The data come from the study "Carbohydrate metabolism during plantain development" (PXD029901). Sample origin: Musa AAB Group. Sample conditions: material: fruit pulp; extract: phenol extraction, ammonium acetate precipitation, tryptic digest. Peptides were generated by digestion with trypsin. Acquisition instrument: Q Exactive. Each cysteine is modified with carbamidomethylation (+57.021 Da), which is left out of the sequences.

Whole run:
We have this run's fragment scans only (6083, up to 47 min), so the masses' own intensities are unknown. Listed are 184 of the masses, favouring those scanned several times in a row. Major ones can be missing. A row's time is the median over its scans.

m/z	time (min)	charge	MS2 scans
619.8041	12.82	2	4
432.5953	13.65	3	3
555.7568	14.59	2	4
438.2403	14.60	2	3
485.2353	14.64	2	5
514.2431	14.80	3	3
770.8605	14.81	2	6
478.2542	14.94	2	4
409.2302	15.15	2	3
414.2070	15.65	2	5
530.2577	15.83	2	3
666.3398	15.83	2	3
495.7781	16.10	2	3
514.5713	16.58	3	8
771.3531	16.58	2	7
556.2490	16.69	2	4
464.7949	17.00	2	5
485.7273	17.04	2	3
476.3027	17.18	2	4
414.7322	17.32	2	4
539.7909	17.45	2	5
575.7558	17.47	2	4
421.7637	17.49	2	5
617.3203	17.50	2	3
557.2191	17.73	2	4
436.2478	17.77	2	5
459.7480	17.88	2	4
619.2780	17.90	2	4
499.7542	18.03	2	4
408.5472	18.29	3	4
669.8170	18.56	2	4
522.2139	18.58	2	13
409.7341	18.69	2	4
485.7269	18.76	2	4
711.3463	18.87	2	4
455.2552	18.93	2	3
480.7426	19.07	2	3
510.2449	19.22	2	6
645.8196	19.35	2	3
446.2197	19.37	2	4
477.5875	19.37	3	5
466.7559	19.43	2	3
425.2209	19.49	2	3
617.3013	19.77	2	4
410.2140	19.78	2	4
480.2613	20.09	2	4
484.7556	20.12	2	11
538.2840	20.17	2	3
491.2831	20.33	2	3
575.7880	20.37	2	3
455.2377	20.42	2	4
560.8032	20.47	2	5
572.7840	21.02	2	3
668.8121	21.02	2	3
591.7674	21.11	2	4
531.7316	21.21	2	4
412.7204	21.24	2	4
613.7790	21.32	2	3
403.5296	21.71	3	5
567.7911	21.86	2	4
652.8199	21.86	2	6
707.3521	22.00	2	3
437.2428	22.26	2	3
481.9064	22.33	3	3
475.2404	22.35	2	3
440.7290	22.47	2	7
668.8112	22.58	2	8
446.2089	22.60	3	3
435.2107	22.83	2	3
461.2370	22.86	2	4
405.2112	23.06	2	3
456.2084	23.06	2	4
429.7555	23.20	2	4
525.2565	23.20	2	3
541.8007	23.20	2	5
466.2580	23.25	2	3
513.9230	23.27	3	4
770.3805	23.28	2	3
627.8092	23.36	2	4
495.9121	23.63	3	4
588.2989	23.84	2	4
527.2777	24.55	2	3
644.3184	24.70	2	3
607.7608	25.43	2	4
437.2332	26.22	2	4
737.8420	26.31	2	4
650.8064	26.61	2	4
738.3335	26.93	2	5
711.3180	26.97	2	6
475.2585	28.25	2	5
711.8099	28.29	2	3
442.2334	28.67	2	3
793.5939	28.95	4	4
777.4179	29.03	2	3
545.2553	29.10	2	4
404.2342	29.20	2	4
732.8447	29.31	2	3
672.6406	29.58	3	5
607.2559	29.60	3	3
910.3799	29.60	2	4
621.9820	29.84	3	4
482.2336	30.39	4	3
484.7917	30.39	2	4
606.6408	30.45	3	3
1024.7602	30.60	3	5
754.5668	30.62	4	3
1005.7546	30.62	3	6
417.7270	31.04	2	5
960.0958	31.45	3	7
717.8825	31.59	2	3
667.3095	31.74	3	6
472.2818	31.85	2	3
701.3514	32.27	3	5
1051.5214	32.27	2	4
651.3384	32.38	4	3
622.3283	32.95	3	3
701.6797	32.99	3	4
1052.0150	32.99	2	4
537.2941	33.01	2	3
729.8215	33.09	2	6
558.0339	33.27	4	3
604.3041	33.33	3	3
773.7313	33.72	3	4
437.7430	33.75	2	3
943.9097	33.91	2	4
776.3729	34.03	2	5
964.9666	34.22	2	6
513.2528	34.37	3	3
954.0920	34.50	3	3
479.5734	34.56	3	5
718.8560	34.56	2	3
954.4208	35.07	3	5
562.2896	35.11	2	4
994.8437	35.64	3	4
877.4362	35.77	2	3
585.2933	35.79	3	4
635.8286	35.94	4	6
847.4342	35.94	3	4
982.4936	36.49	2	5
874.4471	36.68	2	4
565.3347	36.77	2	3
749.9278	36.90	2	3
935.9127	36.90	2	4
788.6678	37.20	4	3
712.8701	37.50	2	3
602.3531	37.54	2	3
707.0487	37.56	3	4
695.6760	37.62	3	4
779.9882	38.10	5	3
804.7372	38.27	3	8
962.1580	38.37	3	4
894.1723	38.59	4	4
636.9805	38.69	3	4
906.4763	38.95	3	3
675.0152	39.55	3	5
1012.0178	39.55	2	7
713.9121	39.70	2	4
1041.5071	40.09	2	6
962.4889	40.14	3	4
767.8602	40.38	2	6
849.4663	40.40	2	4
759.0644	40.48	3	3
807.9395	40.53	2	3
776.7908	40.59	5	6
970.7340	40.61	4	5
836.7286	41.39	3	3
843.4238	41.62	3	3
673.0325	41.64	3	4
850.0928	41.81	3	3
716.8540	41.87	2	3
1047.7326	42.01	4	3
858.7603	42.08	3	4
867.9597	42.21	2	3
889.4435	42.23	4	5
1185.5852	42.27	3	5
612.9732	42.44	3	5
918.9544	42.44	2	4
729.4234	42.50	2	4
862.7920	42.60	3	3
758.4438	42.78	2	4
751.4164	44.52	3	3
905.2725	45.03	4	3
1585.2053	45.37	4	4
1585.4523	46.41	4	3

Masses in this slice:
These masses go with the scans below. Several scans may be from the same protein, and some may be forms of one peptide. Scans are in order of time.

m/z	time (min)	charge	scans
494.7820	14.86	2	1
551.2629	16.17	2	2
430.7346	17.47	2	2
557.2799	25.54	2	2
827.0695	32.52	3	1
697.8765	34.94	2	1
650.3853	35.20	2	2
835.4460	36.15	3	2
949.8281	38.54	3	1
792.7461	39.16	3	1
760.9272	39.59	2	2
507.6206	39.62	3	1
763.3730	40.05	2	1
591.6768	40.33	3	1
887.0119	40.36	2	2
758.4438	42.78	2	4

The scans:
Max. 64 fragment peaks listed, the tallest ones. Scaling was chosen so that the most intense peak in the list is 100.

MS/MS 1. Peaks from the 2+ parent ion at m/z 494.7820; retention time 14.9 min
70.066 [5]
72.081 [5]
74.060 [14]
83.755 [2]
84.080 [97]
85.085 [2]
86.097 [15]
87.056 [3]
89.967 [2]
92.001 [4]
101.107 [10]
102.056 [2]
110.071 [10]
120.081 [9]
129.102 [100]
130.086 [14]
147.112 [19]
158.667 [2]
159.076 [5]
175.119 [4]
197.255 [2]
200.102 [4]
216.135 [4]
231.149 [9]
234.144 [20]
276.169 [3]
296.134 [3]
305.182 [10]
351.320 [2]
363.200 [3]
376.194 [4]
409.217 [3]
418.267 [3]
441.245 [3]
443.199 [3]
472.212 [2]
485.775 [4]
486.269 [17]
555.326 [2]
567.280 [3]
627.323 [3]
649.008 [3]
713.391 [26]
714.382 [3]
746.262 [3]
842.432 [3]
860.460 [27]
Proposed peptide: KFSAHLASK
Chance of being right: 99%
From: Patatin (GSMUA_150130.1, A0A804JCD4, Musa acuminata)
Ions assigned:
ion	m/z
y1+	147.11
y2+	234.14
y3+	305.18
y4+	418.27
y5+	555.33
y7+	713.39
y8+	860.46
b2+	276.17
b3+	363.20
y1-H2O+	129.10
y1-NH3+	130.09
y2-H2O+	216.14
a1+	101.11
precursor-H2O++	485.78
precursor-NH3++	486.27
int(SAH)	296.13
int(SAHL)	409.22
int(FSAH)	443.20
immonium K-NH3	84.08
immonium L/I	86.10
immonium H	110.07
immonium F	120.08
immonium K-NH3 isotope	85.09

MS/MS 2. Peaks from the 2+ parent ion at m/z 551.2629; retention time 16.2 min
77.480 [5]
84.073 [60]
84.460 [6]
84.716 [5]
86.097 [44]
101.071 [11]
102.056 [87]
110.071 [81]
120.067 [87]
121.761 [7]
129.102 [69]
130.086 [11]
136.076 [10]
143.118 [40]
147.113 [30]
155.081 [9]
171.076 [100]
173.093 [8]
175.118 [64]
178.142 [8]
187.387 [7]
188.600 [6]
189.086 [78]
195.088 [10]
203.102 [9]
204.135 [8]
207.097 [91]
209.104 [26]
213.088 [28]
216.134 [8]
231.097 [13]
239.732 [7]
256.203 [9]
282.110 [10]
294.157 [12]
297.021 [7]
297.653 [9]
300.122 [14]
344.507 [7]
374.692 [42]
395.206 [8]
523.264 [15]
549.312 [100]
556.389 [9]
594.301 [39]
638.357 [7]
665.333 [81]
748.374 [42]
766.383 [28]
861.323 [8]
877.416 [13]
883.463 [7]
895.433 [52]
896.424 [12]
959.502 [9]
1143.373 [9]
Proposed peptide: HGVTQAATEST
Chance of being right: 99%
From: Proteasome subunit alpha type (GSMUA_31660.1, A0A804JYQ0, Musa acuminata)
Ions assigned:
ion	m/z
y1+	120.07
y2+	207.10
b2+	195.09
b3+	294.16
b4+	395.21
b5+	523.26
b6+	594.30
b6++	297.65
b7+	665.33
b8+	766.38
b9+	895.43
y1-H2O+	102.06
y2-H2O+	189.09
b8-H2O+	748.37
b8-H2O++	374.69
b9-H2O+	877.42
int(AT-H2O)	155.08
int(AT)	173.09
int(TE-CO)	203.10
int(TE-H2O)	213.09
int(TE)	231.10
immonium Q	101.07
immonium H	110.07

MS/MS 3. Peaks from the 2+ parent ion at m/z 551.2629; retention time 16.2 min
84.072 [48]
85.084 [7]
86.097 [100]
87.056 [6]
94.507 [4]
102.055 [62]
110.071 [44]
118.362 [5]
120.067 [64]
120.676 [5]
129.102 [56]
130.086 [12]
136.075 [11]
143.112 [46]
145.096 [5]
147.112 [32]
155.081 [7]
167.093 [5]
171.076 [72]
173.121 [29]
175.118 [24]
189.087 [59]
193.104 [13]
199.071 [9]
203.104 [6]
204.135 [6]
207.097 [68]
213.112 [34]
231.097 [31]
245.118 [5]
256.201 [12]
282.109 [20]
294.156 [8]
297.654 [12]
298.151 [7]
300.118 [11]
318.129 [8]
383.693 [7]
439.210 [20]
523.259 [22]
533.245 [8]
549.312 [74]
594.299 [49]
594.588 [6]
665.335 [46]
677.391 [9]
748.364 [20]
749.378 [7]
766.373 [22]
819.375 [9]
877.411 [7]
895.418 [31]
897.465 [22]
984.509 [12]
The same precursor as scan 2 and at about the same time. Recurring here: scan 2's b5+, b6+, b6++, b7+, b8+, b9+, y1+ and y2+.
Proposed peptide: HGVTQAATEST
Chance of being right: 99%
From: Proteasome subunit alpha type (GSMUA_31660.1, A0A804JYQ0, Musa acuminata)
Ions assigned:
ion	m/z
y1+	120.07
y2+	207.10
b3+	294.16
b5+	523.26
b6+	594.30
b6++	297.65
b7+	665.34
b8+	766.37
b8++	383.69
b9+	895.42
y1-H2O+	102.06
y2-H2O+	189.09
y3-H2O+	318.13
b8-H2O+	748.36
b9-H2O+	877.41
b9-H2O++	439.21
a2+	167.09
int(TE-CO)	203.10
int(TE)	231.10
immonium H	110.07

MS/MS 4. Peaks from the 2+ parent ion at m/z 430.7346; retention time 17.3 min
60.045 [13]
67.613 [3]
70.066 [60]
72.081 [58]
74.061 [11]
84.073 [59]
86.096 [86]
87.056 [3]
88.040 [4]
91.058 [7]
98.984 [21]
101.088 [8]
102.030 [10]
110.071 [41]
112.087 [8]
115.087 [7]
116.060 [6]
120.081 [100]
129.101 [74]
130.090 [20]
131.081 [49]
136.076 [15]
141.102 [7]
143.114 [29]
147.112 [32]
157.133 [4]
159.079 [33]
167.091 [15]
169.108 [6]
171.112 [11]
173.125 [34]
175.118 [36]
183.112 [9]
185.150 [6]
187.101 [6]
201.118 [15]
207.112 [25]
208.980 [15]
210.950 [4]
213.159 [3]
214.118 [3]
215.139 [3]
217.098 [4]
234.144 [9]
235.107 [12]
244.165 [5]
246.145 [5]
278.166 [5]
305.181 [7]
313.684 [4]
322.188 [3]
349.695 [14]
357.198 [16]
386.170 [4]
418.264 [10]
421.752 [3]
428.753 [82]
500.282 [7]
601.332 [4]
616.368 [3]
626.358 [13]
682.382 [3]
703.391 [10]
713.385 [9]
Compared with scan 1, this peptide measures about 128.09 Da lighter. The peaks in common include scan 1's y1+, y2+, y3+, y4+ and y7+. Shifted by that mass: that scan's b3+ to 235.11 (b2+ here).
Proposed peptide: FSAHLASK
Chance of being right: 99%
From: Patatin (GSMUA_150130.1, A0A804JCD4, Musa acuminata)
Ions assigned:
ion	m/z
y1+	147.11
y2+	234.14
y3+	305.18
y4+	418.26
y5++	278.17
y6+	626.36
y6++	313.68
y7+	713.39
y7++	357.20
b2+	235.11
y1-H2O+	129.10
b2-H2O+	217.10
a2+	207.11
int(AHL)	322.19
immonium S	60.05
immonium L/I	86.10
immonium H	110.07
immonium F	120.08

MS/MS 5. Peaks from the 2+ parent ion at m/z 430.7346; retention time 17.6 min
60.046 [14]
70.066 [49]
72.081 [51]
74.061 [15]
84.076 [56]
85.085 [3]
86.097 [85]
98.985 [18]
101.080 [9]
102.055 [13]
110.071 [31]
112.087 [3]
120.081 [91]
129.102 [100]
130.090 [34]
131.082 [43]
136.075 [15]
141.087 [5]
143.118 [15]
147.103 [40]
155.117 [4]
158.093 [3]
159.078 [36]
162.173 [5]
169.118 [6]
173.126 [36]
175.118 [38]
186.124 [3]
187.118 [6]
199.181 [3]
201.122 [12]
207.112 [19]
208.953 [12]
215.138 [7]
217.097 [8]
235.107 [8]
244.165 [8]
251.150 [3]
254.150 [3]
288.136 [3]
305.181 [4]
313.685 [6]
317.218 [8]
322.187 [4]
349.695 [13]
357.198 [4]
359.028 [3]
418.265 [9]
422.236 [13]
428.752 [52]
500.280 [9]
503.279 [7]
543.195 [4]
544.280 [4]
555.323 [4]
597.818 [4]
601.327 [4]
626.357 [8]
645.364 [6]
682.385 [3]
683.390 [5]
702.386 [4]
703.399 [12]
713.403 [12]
Same precursor as scan 4 and at about the same time. Shared peaks include that scan's b2+, y3+, y4+, y6+, y6++ and y7++.
Proposed peptide: FSAHLASK
Chance of being right: 98%
From: Patatin (GSMUA_150130.1, A0A804JCD4, Musa acuminata)
Ions assigned:
ion	m/z
y3+	305.18
y4+	418.27
y5+	555.32
y6+	626.36
y6++	313.69
y7++	357.20
b2+	235.11
y1-H2O+	129.10
y4-NH3++	201.12
b2-H2O+	217.10
b3-H2O+	288.14
a2+	207.11
int(AHL)	322.19
immonium L/I	86.10
immonium H	110.07
immonium F	120.08

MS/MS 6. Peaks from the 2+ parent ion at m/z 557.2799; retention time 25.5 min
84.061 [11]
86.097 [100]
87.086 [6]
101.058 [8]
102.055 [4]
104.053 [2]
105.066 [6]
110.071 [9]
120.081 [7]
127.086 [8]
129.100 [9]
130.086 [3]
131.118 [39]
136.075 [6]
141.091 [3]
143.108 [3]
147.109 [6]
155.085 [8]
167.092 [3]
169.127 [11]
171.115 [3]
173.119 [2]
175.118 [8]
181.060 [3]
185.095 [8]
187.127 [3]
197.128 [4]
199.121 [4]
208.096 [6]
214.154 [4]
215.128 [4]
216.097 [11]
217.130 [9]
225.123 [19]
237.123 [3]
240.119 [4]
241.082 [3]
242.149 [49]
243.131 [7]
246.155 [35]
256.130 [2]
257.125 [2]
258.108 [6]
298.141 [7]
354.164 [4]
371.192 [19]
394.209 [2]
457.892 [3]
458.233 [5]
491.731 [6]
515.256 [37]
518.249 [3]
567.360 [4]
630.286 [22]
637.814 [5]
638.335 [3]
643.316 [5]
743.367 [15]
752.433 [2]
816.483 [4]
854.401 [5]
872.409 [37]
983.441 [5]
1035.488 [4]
Proposed peptide: LQELDGPDAR
Chance of being right: 99%
From: Patatin (GSMUA_150130.1, A0A804JCD4, Musa acuminata)
Ions assigned:
ion	m/z
y1+	175.12
y2+	246.16
y4+	458.23
y5+	515.26
y6+	630.29
y7+	743.37
y8+	872.41
b2+	242.15
b3+	371.19
y8-H2O+	854.40
y9-NH3+	983.44
y9-H2O++	491.73
b2-NH3+	225.12
b3-NH3+	354.16
a2+	214.15
int(EL)	243.13
int(QE)	258.11
immonium L/I	86.10
immonium E	102.06

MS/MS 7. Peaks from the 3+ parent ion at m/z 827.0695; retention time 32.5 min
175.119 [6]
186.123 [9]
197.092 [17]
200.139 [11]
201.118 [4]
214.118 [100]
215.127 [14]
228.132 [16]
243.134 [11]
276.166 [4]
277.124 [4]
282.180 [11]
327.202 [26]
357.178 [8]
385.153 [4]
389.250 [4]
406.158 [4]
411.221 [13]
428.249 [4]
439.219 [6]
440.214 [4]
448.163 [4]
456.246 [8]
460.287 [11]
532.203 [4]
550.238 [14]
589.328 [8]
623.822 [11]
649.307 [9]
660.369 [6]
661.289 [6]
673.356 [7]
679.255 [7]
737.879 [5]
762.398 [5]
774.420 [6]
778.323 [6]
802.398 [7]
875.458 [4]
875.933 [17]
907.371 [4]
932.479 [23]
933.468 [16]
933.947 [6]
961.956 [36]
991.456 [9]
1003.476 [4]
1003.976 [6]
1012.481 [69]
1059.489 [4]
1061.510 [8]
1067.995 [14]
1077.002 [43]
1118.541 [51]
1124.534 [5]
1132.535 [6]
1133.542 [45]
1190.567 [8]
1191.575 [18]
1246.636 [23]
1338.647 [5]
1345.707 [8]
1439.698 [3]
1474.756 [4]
Proposed peptide: VNLETGDFEEVKGEGTNAEALTR
Chance of being right: 99%
From: Patatin (GSMUA_150130.1, A0A804JCD4, Musa acuminata)
Ions assigned:
ion	m/z
y1+	175.12
y2+	276.17
y3+	389.25
y4+	460.29
y5+	589.33
y6+	660.37
y8+	875.46
y9+	932.48
y11+	1118.54
y12+	1246.64
y12++	623.82
y13+	1345.71
y13++	673.36
y14+	1474.76
y14++	737.88
y15++	802.40
y16++	875.93
y18++	961.96
y19++	1012.48
y20++	1077.00
y21++	1133.54
y22++	1190.57
b2+	214.12
b3+	327.20
b4+	456.25
y19-H2O++	1003.48
y19-NH3++	1003.98
y20-H2O++	1068.00
y21-H2O++	1124.53
b2-NH3+	197.09
b4-NH3+	439.22
a2+	186.12
a4+	428.25
int(NL-CO)	200.14
int(NL)	228.13
int(LE)	243.13
int(NLE)	357.18
int(FEE)	406.16

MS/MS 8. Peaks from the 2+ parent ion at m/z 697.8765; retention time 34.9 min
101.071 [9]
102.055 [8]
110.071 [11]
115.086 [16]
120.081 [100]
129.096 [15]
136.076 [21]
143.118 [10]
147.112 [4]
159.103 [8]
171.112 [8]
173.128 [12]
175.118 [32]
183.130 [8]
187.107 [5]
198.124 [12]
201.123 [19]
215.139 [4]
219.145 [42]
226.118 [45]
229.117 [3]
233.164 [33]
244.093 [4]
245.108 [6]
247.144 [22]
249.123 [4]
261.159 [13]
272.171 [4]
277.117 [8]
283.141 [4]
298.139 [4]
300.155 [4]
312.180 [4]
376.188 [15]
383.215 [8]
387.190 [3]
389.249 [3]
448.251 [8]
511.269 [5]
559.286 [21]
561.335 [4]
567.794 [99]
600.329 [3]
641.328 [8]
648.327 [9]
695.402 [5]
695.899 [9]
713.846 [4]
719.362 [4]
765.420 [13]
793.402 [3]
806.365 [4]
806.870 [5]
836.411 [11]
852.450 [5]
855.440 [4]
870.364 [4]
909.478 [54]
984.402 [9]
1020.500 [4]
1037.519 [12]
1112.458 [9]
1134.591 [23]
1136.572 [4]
Proposed peptide: IFPQGSGFLSSVR
Chance of being right: 99%
From: Patatin (GSMUA_150130.1, A0A804JCD4, Musa acuminata)
Ions assigned:
ion	m/z
y1+	175.12
y4+	448.25
y5+	561.34
y7+	765.42
y7++	383.22
y8+	852.45
y9+	909.48
y10+	1037.52
y11+	1134.59
y11++	567.79
y12++	641.33
b2+	261.16
y10-NH3+	1020.50
y11-NH3++	559.29
a2+	233.16
int(LS-CO)	173.13
int(SV)	187.11
int(PQ-CO)	198.12
int(LS)	201.12
int(PQ)	226.12
int(PQG)	283.14
immonium Q	101.07
immonium F	120.08

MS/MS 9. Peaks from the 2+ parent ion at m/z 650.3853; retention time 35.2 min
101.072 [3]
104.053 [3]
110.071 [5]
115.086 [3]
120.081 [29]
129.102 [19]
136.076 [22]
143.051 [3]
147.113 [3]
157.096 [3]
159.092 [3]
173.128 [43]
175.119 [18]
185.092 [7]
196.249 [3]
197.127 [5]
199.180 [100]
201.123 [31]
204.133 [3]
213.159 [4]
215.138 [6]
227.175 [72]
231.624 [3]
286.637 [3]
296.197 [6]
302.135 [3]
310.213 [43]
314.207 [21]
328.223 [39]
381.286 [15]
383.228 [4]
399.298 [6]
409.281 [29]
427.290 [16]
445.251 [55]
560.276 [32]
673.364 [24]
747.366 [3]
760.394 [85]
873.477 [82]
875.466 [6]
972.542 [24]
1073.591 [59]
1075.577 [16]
Proposed peptide: LITVLSIDGGGVR
Chance of being right: 99%
From: Patatin (GSMUA_150130.1, A0A804JCD4, Musa acuminata)
Ions assigned:
ion	m/z
y1+	175.12
y5+	445.25
y6+	560.28
y7+	673.36
y8+	760.39
y9+	873.48
y10+	972.54
y11+	1073.59
b2+	227.18
b3+	328.22
b4+	427.29
b3-H2O+	310.21
b4-H2O+	409.28
a2+	199.18
a4+	399.30
int(GV-CO)	129.10
int(GV)	157.10
int(TV-CO)	173.13
int(IT-H2O)	197.13
int(TV)	201.12
int(VL)	213.16
int(IT)	215.14
int(ITV-H2O)	296.20
int(ITV)	314.21

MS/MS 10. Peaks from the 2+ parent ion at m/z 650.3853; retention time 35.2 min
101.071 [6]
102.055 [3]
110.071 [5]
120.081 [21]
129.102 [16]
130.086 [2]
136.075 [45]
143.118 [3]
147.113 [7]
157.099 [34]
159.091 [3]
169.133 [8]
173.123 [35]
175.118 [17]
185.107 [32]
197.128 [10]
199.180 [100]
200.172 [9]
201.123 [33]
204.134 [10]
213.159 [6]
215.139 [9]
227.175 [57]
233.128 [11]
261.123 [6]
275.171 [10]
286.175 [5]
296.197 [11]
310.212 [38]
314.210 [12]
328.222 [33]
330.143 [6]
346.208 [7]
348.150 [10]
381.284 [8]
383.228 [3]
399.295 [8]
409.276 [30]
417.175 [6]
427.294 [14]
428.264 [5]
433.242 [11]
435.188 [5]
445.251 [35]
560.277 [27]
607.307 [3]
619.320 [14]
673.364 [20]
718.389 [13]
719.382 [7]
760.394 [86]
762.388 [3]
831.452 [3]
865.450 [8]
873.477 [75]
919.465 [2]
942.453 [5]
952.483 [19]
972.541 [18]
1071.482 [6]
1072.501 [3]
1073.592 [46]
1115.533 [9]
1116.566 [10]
Same precursor as scan 9 and at about the same time. Shared peaks include scan 9's y1+, y5+, y6+, y7+, y8+, y9+, y10+ and y11+.
Proposed peptide: LITVLSIDGGGVR
Chance of being right: 99%
From: Patatin (GSMUA_150130.1, A0A804JCD4, Musa acuminata)
Ions assigned:
ion	m/z
y1+	175.12
y5+	445.25
y6+	560.28
y7+	673.36
y8+	760.39
y9+	873.48
y10+	972.54
y11+	1073.59
b2+	227.18
b3+	328.22
b4+	427.29
b3-H2O+	310.21
b4-H2O+	409.28
a2+	199.18
a4+	399.30
int(IT-H2O)	197.13
int(TV)	201.12
int(VL)	213.16
int(IT)	215.14
int(ITV-H2O)	296.20
int(ITV)	314.21
Another precursor seems to contribute: SPYSFVWSAAGK (2+), giving y1+ 147.11, y2+ 204.13, y3+ 275.17, y4+ 346.21, y5+ 433.24, b4+ 435.19, y6+ 619.32, y7+ 718.39, y8+ 865.45, y9+ 952.48

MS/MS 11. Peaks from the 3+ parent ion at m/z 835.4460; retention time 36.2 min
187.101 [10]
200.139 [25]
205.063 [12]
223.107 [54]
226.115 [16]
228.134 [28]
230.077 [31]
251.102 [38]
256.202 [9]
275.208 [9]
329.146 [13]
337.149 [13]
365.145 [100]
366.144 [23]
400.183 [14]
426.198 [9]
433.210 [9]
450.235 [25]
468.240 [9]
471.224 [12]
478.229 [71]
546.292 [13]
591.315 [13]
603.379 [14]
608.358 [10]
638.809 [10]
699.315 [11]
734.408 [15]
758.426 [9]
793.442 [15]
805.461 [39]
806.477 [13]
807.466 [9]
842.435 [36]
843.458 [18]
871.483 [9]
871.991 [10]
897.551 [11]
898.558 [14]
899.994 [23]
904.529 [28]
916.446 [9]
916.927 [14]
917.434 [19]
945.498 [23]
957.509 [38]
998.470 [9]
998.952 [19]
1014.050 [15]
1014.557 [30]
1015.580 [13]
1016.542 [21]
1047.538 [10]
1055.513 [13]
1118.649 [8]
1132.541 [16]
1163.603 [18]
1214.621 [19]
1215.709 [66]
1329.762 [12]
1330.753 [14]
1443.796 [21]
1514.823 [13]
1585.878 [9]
Proposed peptide: SYNLIDGGVAANNPTLVAMSQIKK
Chance of being right: 99%
From: Patatin (GSMUA_150130.1, A0A804JCD4, Musa acuminata)
Ions assigned:
ion	m/z
y2+	275.21
y5+	603.38
y7+	805.46
y8+	904.53
y10+	1118.65
y11+	1215.71
y11++	608.36
y12+	1329.76
y13+	1443.80
y14+	1514.82
y15+	1585.88
y15++	793.44
y17++	871.48
y18++	899.99
y19++	957.51
y20++	1014.05
b2+	251.10
b3+	365.15
b4+	478.23
b5+	591.32
a2+	223.11
a3+	337.15
a4+	450.24
int(NL-CO)	200.14
int(NL)	228.13
int(DGG)	230.08
int(DGGV)	329.15
y17++ isotope	871.99
y20++ isotope	1014.56

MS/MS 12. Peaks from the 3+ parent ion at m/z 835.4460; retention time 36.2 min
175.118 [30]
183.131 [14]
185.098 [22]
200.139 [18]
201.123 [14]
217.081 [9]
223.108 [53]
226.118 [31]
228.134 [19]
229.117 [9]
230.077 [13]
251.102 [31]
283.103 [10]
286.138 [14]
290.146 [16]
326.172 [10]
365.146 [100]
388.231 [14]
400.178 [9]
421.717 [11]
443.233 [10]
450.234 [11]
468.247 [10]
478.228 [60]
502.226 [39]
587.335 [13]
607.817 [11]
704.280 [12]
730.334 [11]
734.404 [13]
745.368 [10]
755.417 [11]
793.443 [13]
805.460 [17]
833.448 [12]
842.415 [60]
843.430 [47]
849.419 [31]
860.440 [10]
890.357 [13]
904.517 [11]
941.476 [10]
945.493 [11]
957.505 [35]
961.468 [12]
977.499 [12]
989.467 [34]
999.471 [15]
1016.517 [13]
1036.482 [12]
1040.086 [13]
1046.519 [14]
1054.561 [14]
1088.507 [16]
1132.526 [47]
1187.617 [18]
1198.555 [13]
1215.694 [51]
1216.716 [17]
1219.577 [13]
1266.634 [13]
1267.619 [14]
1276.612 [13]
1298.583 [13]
Same precursor as scan 11 and at about the same time. Recurring here: scan 11's b2+, b3+, b4+, y7+, y8+, y11+, y15++ and y19++.
Proposed peptide: SYNLIDGGVAANNPTLVAMSQIKK
Chance of being right: 90%
From: Patatin (GSMUA_150130.1, A0A804JCD4, Musa acuminata)
Ions assigned:
ion	m/z
y7+	805.46
y8+	904.52
y11+	1215.69
y15++	793.44
y19++	957.51
b2+	251.10
b3+	365.15
b4+	478.23
a2+	223.11
a4+	450.23
int(GVA)	228.13
int(DGG)	230.08
int(IDG)	286.14

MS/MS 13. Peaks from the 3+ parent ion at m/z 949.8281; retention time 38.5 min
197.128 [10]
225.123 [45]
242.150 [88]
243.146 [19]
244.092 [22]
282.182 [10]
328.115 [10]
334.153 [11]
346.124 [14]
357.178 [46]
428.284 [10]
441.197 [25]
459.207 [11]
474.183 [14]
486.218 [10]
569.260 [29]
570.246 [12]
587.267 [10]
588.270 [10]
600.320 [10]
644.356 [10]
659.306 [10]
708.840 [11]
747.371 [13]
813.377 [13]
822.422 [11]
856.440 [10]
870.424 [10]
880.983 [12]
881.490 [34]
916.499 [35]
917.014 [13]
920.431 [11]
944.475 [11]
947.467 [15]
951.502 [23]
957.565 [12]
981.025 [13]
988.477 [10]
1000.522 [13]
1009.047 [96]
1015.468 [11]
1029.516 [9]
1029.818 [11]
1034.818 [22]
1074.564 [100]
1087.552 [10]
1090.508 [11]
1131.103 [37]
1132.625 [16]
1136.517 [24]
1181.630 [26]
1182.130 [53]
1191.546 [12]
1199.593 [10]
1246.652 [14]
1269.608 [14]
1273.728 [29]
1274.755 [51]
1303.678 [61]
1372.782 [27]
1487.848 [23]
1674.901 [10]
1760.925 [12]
Proposed peptide: IQDETLMGQASSVDVSTKENLLELVK
Chance of being right: 90%
From: Patatin (GSMUA_150130.1, A0A804JCD4, Musa acuminata)
Ions assigned:
ion	m/z
y8+	957.57
y11+	1273.73
y12+	1372.78
y13+	1487.85
y16++	880.98
y17++	916.50
y19++	1009.05
y20++	1074.56
y21++	1131.10
y22++	1181.63
y24++	1303.68
b2+	242.15
b3+	357.18
b4+	486.22
b5+	587.27
y19-NH3++	1000.52
b2-NH3+	225.12
b5-H2O+	569.26
b5-NH3+	570.25
b7-H2O+	813.38
int(QD)	244.09
int(DET-H2O)	328.12
int(DET)	346.12
int(DETL)	459.21
int(QDET)	474.18
y22++ isotope	1182.13

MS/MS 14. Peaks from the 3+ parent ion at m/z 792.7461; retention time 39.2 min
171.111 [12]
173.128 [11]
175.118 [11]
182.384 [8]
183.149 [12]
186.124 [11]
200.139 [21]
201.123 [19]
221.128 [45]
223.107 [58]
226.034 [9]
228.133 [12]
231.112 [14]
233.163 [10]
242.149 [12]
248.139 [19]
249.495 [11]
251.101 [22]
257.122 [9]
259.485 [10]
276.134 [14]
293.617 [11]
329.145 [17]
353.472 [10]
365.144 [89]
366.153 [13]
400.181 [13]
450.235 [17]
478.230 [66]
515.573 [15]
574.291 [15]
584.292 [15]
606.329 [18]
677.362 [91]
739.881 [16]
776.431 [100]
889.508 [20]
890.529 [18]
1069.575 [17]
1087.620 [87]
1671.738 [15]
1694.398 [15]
Against scan 11, this peptide measures about 128.10 Da lighter. Shared peaks include scan 11's b2+, b3+ and b4+. Shifted by that mass: that scan's y7+ to 677.36 (y6+ here), y8+ to 776.43 (y7+ here), y11+ to 1087.62 (y10+ here).
Proposed peptide: SYNLIDGGVAANNPTLVAMSQIK
Chance of being right: 90%
From: Patatin (GSMUA_150130.1, A0A804JCD4, Musa acuminata)
Ions assigned:
ion	m/z
y5+	606.33
y6+	677.36
y7+	776.43
y8+	889.51
y10+	1087.62
b2+	251.10
b3+	365.14
b4+	478.23
b5-NH3+	574.29
a2+	223.11
a4+	450.24
int(VA)	171.11
int(NL-CO)	200.14
int(NL)	228.13
int(QI)	242.15
int(AAN)	257.12
int(DGGV)	329.15

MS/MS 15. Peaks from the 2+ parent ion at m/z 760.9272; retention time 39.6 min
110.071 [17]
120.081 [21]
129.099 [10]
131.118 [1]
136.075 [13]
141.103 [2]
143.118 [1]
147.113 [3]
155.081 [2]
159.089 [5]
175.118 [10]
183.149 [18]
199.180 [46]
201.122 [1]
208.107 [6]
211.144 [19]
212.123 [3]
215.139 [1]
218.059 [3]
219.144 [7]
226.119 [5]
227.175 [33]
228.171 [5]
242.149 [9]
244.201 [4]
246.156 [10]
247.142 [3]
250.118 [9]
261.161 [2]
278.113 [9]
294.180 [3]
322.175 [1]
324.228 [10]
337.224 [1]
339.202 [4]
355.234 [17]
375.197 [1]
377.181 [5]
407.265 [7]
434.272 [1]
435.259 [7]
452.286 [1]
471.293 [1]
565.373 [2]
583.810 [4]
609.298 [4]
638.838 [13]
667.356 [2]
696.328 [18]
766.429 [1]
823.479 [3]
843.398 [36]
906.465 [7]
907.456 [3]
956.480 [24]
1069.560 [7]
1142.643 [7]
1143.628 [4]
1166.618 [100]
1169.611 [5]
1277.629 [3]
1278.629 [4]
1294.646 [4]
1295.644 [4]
Proposed peptide: LLQPIIFSSFEAR
Chance of being right: 99%
From: Patatin (GSMUA_150130.1, A0A804JCD4, Musa acuminata)
Ions assigned:
ion	m/z
y1+	175.12
y2+	246.16
y3+	375.20
y5+	609.30
y6+	696.33
y7+	843.40
y8+	956.48
y9+	1069.56
y10+	1166.62
y10++	583.81
b2+	227.18
b3+	355.23
b4+	452.29
b5+	565.37
y11-H2O++	638.84
b3-H2O+	337.22
b4-H2O+	434.27
b4-NH3+	435.26
a2+	199.18
int(PI-CO)	183.15
int(PI)	211.14
int(QP)	226.12
int(LQ)	242.15
int(IF)	261.16
int(PII)	324.23
int(LQP)	339.20
int(PIIF)	471.29
immonium F	120.08

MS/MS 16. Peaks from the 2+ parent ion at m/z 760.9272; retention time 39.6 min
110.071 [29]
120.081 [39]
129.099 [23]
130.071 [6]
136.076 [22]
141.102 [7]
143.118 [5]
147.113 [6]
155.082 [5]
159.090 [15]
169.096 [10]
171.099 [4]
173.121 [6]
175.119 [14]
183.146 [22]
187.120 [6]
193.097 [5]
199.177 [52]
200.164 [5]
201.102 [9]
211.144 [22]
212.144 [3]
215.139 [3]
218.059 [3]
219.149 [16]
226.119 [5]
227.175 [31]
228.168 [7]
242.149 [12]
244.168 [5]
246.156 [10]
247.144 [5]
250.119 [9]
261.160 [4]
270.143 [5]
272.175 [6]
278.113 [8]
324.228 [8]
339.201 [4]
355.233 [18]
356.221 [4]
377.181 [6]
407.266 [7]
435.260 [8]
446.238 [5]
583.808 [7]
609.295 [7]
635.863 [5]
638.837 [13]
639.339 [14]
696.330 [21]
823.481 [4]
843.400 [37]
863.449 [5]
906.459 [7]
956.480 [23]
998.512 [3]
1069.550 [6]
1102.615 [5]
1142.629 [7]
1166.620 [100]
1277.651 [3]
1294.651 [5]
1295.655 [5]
Same precursor as scan 15 and at about the same time. Recurring here: that scan's y1+, y2+, y5+, y6+, y7+, y8+, y10+ and y10++.
Proposed peptide: LLQPIIFSSFEAR
Chance of being right: 99%
From: Patatin (GSMUA_150130.1, A0A804JCD4, Musa acuminata)
Ions assigned:
ion	m/z
y1+	175.12
y2+	246.16
y5+	609.30
y6+	696.33
y7+	843.40
y8+	956.48
y10+	1166.62
y10++	583.81
b2+	227.18
b3+	355.23
y11-NH3+	1277.65
y11-H2O++	638.84
b4-NH3+	435.26
a2+	199.18
int(PI)	211.14
int(QP)	226.12
int(LQ)	242.15
int(IF)	261.16
int(PII)	324.23
int(LQP)	339.20
immonium F	120.08
y11-H2O++ isotope	639.34

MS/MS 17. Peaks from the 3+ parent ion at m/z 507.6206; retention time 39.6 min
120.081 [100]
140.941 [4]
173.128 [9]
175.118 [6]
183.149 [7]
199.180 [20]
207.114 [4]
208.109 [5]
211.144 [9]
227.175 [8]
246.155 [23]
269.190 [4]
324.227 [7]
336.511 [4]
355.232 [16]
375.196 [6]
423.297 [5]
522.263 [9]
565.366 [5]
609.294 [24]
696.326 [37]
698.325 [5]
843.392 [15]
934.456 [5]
Same neutral mass as scan 15, at another charge and at about the same time. Shared peaks include that scan's b3+, b5+, y1+, y2+, y3+, y5+, y6+ and y7+.
Proposed peptide: LLQPIIFSSFEAR
Chance of being right: 99%
From: Patatin (GSMUA_150130.1, A0A804JCD4, Musa acuminata)
Ions assigned:
ion	m/z
y1+	175.12
y2+	246.16
y3+	375.20
y4+	522.26
y5+	609.29
y6+	696.33
y7+	843.39
b2+	227.18
b3+	355.23
b5+	565.37
a2+	199.18
int(PI-CO)	183.15
int(PI)	211.14
int(PII)	324.23
immonium F	120.08

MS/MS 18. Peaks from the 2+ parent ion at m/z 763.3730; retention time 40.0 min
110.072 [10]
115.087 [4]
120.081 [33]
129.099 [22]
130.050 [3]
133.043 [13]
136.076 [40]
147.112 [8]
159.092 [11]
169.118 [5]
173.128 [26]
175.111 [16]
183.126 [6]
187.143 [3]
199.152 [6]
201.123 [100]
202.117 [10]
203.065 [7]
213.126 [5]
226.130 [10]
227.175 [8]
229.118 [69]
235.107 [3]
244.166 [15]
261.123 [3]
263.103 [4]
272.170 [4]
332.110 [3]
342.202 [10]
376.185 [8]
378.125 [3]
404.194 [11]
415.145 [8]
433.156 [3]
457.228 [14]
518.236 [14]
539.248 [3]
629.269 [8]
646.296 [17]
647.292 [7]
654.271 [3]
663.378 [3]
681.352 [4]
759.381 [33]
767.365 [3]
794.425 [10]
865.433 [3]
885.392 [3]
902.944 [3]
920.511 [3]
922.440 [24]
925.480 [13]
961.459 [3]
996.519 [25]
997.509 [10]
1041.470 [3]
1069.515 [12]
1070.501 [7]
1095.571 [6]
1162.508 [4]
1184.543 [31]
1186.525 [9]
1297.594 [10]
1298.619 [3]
Proposed peptide: DIIDFYLQNCPK
Chance of being right: 99%
From: Patatin (GSMUA_150130.1, A0A804JCD4, Musa acuminata)
Ions assigned:
ion	m/z
y1+	147.11
y2+	244.17
y3+	404.19
y4+	518.24
y5+	646.30
y6+	759.38
y7+	922.44
y8+	1069.52
y9+	1184.54
b2+	229.12
b3+	342.20
b4+	457.23
b6+	767.37
y5-NH3+	629.27
a2+	201.12
int(II)	227.18
int(DF-CO)	235.11
int(DF)	263.10
int(IDF)	376.19
int(IDFY)	539.25
immonium F	120.08
immonium C(cam)	133.04
immonium Y	136.08

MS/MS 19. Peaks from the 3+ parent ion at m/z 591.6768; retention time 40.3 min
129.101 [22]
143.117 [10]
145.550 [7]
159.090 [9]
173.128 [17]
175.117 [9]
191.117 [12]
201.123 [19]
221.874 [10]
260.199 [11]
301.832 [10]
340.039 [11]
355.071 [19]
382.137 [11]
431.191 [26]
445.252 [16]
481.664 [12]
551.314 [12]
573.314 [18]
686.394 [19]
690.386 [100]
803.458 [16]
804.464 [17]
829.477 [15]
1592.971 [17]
Proposed peptide: LSQTLTNVIIPAFDIK
Chance of being right: 90%
From: Patatin (GSMUA_150130.1, A0A804JCD4, Musa acuminata)
Ions assigned:
ion	m/z
y2+	260.20
y6+	690.39
y7+	803.46
b2+	201.12
y1-H2O+	129.10
a2+	173.13
int(PAFD)	431.19

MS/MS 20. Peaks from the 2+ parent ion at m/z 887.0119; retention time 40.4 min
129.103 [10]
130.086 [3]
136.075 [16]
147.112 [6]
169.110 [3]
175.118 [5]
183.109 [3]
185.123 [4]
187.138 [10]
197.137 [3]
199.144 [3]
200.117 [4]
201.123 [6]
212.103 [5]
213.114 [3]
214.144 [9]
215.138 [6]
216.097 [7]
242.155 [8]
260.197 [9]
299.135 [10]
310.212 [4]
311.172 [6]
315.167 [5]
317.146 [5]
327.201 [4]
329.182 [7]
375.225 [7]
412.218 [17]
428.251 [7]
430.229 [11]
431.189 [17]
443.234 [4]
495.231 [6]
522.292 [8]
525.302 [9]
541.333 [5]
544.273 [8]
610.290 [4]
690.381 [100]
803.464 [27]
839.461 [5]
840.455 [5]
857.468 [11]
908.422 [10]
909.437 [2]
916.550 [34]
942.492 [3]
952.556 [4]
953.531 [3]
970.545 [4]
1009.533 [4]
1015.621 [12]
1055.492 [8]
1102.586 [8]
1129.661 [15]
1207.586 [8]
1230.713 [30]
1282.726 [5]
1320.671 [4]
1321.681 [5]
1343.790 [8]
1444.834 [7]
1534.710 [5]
The same neutral mass as scan 19, in a different charge state and at about the same time. Recurring here: scan 19's b2+, y2+, y6+ and y7+.
Proposed peptide: LSQTLTNVIIPAFDIK
Chance of being right: 99%
From: Patatin (GSMUA_150130.1, A0A804JCD4, Musa acuminata)
Ions assigned:
ion	m/z
y1+	147.11
y2+	260.20
y3+	375.23
y4+	522.29
y6+	690.38
y7+	803.46
y8+	916.55
y9+	1015.62
y10+	1129.66
y11+	1230.71
y12+	1343.79
y13+	1444.83
b2+	201.12
b3+	329.18
b4+	430.23
b8+	857.47
b9+	970.55
y1-H2O+	129.10
y1-NH3+	130.09
b3-H2O+	311.17
b4-H2O+	412.22
b5-H2O+	525.30
b8-H2O+	839.46
b8-NH3+	840.46
b9-NH3+	953.53
int(TL)	215.14
int(SQ)	216.10
int(SQT-H2O)	299.14
int(TNV)	315.17
int(SQT)	317.15
int(NVI)	327.20
int(LTNV)	428.25
int(PAFD)	431.19
int(PAFDI)	544.27

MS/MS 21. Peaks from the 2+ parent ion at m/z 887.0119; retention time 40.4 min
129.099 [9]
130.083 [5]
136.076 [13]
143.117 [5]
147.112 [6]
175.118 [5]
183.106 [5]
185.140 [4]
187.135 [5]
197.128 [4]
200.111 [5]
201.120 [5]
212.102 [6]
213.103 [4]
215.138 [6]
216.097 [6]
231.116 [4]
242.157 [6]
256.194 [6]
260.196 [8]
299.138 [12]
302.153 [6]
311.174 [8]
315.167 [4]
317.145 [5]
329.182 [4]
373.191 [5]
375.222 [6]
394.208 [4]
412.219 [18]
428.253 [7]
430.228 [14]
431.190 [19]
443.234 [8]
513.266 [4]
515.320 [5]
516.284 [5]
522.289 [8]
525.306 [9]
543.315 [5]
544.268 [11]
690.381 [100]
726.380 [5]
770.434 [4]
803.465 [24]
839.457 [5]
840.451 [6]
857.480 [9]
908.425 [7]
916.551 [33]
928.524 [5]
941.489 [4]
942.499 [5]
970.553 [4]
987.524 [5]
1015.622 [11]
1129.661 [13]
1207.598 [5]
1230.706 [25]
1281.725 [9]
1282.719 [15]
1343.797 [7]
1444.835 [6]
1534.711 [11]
The same precursor as scan 20 and at about the same time. Shared peaks include scan 20's y6+, y7+, y8+, y9+, y10+, y11+, y12+ and y13+.
Proposed peptide: LSQTLTNVIIPAFDIK
Chance of being right: 99%
From: Patatin (GSMUA_150130.1, A0A804JCD4, Musa acuminata)
Ions assigned:
ion	m/z
y1+	147.11
y2+	260.20
y3+	375.22
y4+	522.29
y6+	690.38
y7+	803.47
y8+	916.55
y9+	1015.62
y10+	1129.66
y11+	1230.71
y12+	1343.80
y13+	1444.84
b2+	201.12
b3+	329.18
b4+	430.23
b5+	543.32
b8+	857.48
b9+	970.55
b3-H2O+	311.17
b4-H2O+	412.22
b5-H2O+	525.31
b8-H2O+	839.46
b8-NH3+	840.45
a5+	515.32
int(TL-H2O)	197.13
int(TL)	215.14
int(SQ)	216.10
int(TNV)	315.17
int(SQT)	317.15
int(PAFD)	431.19

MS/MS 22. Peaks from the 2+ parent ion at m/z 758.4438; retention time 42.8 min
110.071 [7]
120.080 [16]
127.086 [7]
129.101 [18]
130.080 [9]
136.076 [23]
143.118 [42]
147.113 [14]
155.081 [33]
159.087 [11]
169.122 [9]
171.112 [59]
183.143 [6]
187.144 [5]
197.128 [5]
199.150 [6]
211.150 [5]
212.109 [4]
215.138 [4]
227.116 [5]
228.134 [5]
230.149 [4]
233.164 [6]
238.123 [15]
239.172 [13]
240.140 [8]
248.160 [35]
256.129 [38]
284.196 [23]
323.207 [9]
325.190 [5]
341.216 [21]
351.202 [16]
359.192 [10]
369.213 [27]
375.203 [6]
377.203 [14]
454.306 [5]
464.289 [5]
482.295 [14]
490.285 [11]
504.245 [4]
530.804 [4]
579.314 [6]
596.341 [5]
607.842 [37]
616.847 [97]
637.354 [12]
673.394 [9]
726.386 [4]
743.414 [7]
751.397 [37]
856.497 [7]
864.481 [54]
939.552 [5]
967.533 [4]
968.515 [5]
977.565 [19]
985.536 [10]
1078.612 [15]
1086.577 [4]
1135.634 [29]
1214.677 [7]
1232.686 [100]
Proposed peptide: GIIPGTIINFLETK
Chance of being right: 99%
From: Patatin (GSMUA_150130.1, A0A804JCD4, Musa acuminata)
Ions assigned:
ion	m/z
y1+	147.11
y2+	248.16
y3+	377.20
y4+	490.29
y5+	637.35
y6+	751.40
y7+	864.48
y8+	977.57
y9+	1078.61
y10+	1135.63
y11+	1232.69
y11++	616.85
y12++	673.39
b2+	171.11
b3+	284.20
y1-H2O+	129.10
y2-H2O+	230.15
y3-H2O+	359.19
y9-H2O++	530.80
y11-H2O+	1214.68
y11-H2O++	607.84
a2+	143.12
int(PG-CO)	127.09
int(PG)	155.08
int(TI-CO)	187.14
int(TI-H2O)	197.13
int(TI)	215.14
int(IN)	228.13
int(PGT)	256.13
int(IIN)	341.22
int(IPGT)	369.21
int(INF)	375.20
int(PGTII)	482.30
int(NFLE)	504.25
int(PGTIIN)	596.34
immonium F	120.08

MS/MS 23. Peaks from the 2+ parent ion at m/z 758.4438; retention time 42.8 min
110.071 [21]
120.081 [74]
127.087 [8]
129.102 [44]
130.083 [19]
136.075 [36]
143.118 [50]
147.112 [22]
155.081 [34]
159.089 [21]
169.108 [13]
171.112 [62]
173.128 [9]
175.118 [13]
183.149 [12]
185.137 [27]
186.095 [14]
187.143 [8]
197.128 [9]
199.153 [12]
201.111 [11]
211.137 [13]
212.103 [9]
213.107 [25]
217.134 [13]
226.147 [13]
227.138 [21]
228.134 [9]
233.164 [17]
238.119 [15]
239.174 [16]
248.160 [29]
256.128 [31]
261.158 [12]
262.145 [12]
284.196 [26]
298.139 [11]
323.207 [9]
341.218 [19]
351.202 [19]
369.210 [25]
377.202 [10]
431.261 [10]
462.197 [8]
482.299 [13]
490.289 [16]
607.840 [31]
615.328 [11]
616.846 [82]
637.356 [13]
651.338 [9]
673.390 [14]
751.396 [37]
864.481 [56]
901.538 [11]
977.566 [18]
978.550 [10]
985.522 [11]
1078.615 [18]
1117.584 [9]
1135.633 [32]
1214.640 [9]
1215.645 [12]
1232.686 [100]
The same precursor as scan 22 and at about the same time. The peaks in common include that scan's y6+, y7+, y8+, y9+, y10+, y11+, y11++ and y12++.
Proposed peptide: GIIPGTIINFLETK
Chance of being right: 99%
From: Patatin (GSMUA_150130.1, A0A804JCD4, Musa acuminata)
Ions assigned:
ion	m/z
y1+	147.11
y2+	248.16
y3+	377.20
y4+	490.29
y5+	637.36
y6+	751.40
y7+	864.48
y8+	977.57
y9+	1078.62
y10+	1135.63
y11+	1232.69
y11++	616.85
y12++	673.39
b2+	171.11
b3+	284.20
y1-H2O+	129.10
y11-H2O++	607.84
a2+	143.12
int(PG-CO)	127.09
int(PG)	155.08
int(IN)	228.13
int(FL-CO)	233.16
int(PGT-H2O)	238.12
int(PGT)	256.13
int(FL)	261.16
int(IIN)	341.22
int(IPGT)	369.21
int(PGTII)	482.30
immonium F	120.08

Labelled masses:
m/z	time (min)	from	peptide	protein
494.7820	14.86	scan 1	KFSAHLASK	Patatin (A0A804JCD4)
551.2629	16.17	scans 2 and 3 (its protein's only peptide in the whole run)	HGVTQAATEST	Proteasome subunit alpha type (A0A804JYQ0) (rests on one peptide)
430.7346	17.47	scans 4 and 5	FSAHLASK	Patatin (A0A804JCD4)
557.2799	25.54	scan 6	LQELDGPDAR	Patatin (A0A804JCD4)
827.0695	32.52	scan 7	VNLETGDFEEVKGEGTNAEALTR	Patatin (A0A804JCD4)
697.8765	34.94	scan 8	IFPQGSGFLSSVR	Patatin (A0A804JCD4)
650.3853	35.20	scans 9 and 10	LITVLSIDGGGVR	Patatin (A0A804JCD4)
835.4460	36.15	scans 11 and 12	SYNLIDGGVAANNPTLVAMSQIKK	Patatin (A0A804JCD4)
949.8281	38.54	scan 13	IQDETLMGQASSVDVSTKENLLELVK	Patatin (A0A804JCD4)
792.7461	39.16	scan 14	SYNLIDGGVAANNPTLVAMSQIK	Patatin (A0A804JCD4)
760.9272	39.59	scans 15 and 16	LLQPIIFSSFEAR	Patatin (A0A804JCD4)
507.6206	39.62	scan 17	LLQPIIFSSFEAR	Patatin (A0A804JCD4)
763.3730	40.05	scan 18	DIIDFYLQNCPK	Patatin (A0A804JCD4)
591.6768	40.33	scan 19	LSQTLTNVIIPAFDIK	Patatin (A0A804JCD4)
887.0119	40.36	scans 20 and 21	LSQTLTNVIIPAFDIK	Patatin (A0A804JCD4)
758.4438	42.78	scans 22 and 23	GIIPGTIINFLETK	Patatin (A0A804JCD4)

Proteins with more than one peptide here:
- Scans 1, 4, 5, 6, 7, 8, 9, 10, 11, 12, 13, 14, 15, 16, 17, 18, 19, 20, 21, 22 and 23: 13 peptides of Patatin (GSMUA_150130.1, A0A804JCD4, Musa acuminata). These scans cover residues 29-65, 101-125, 154-182, 221-244, 279-287, 334-359 and 372-394 of its 413 residues.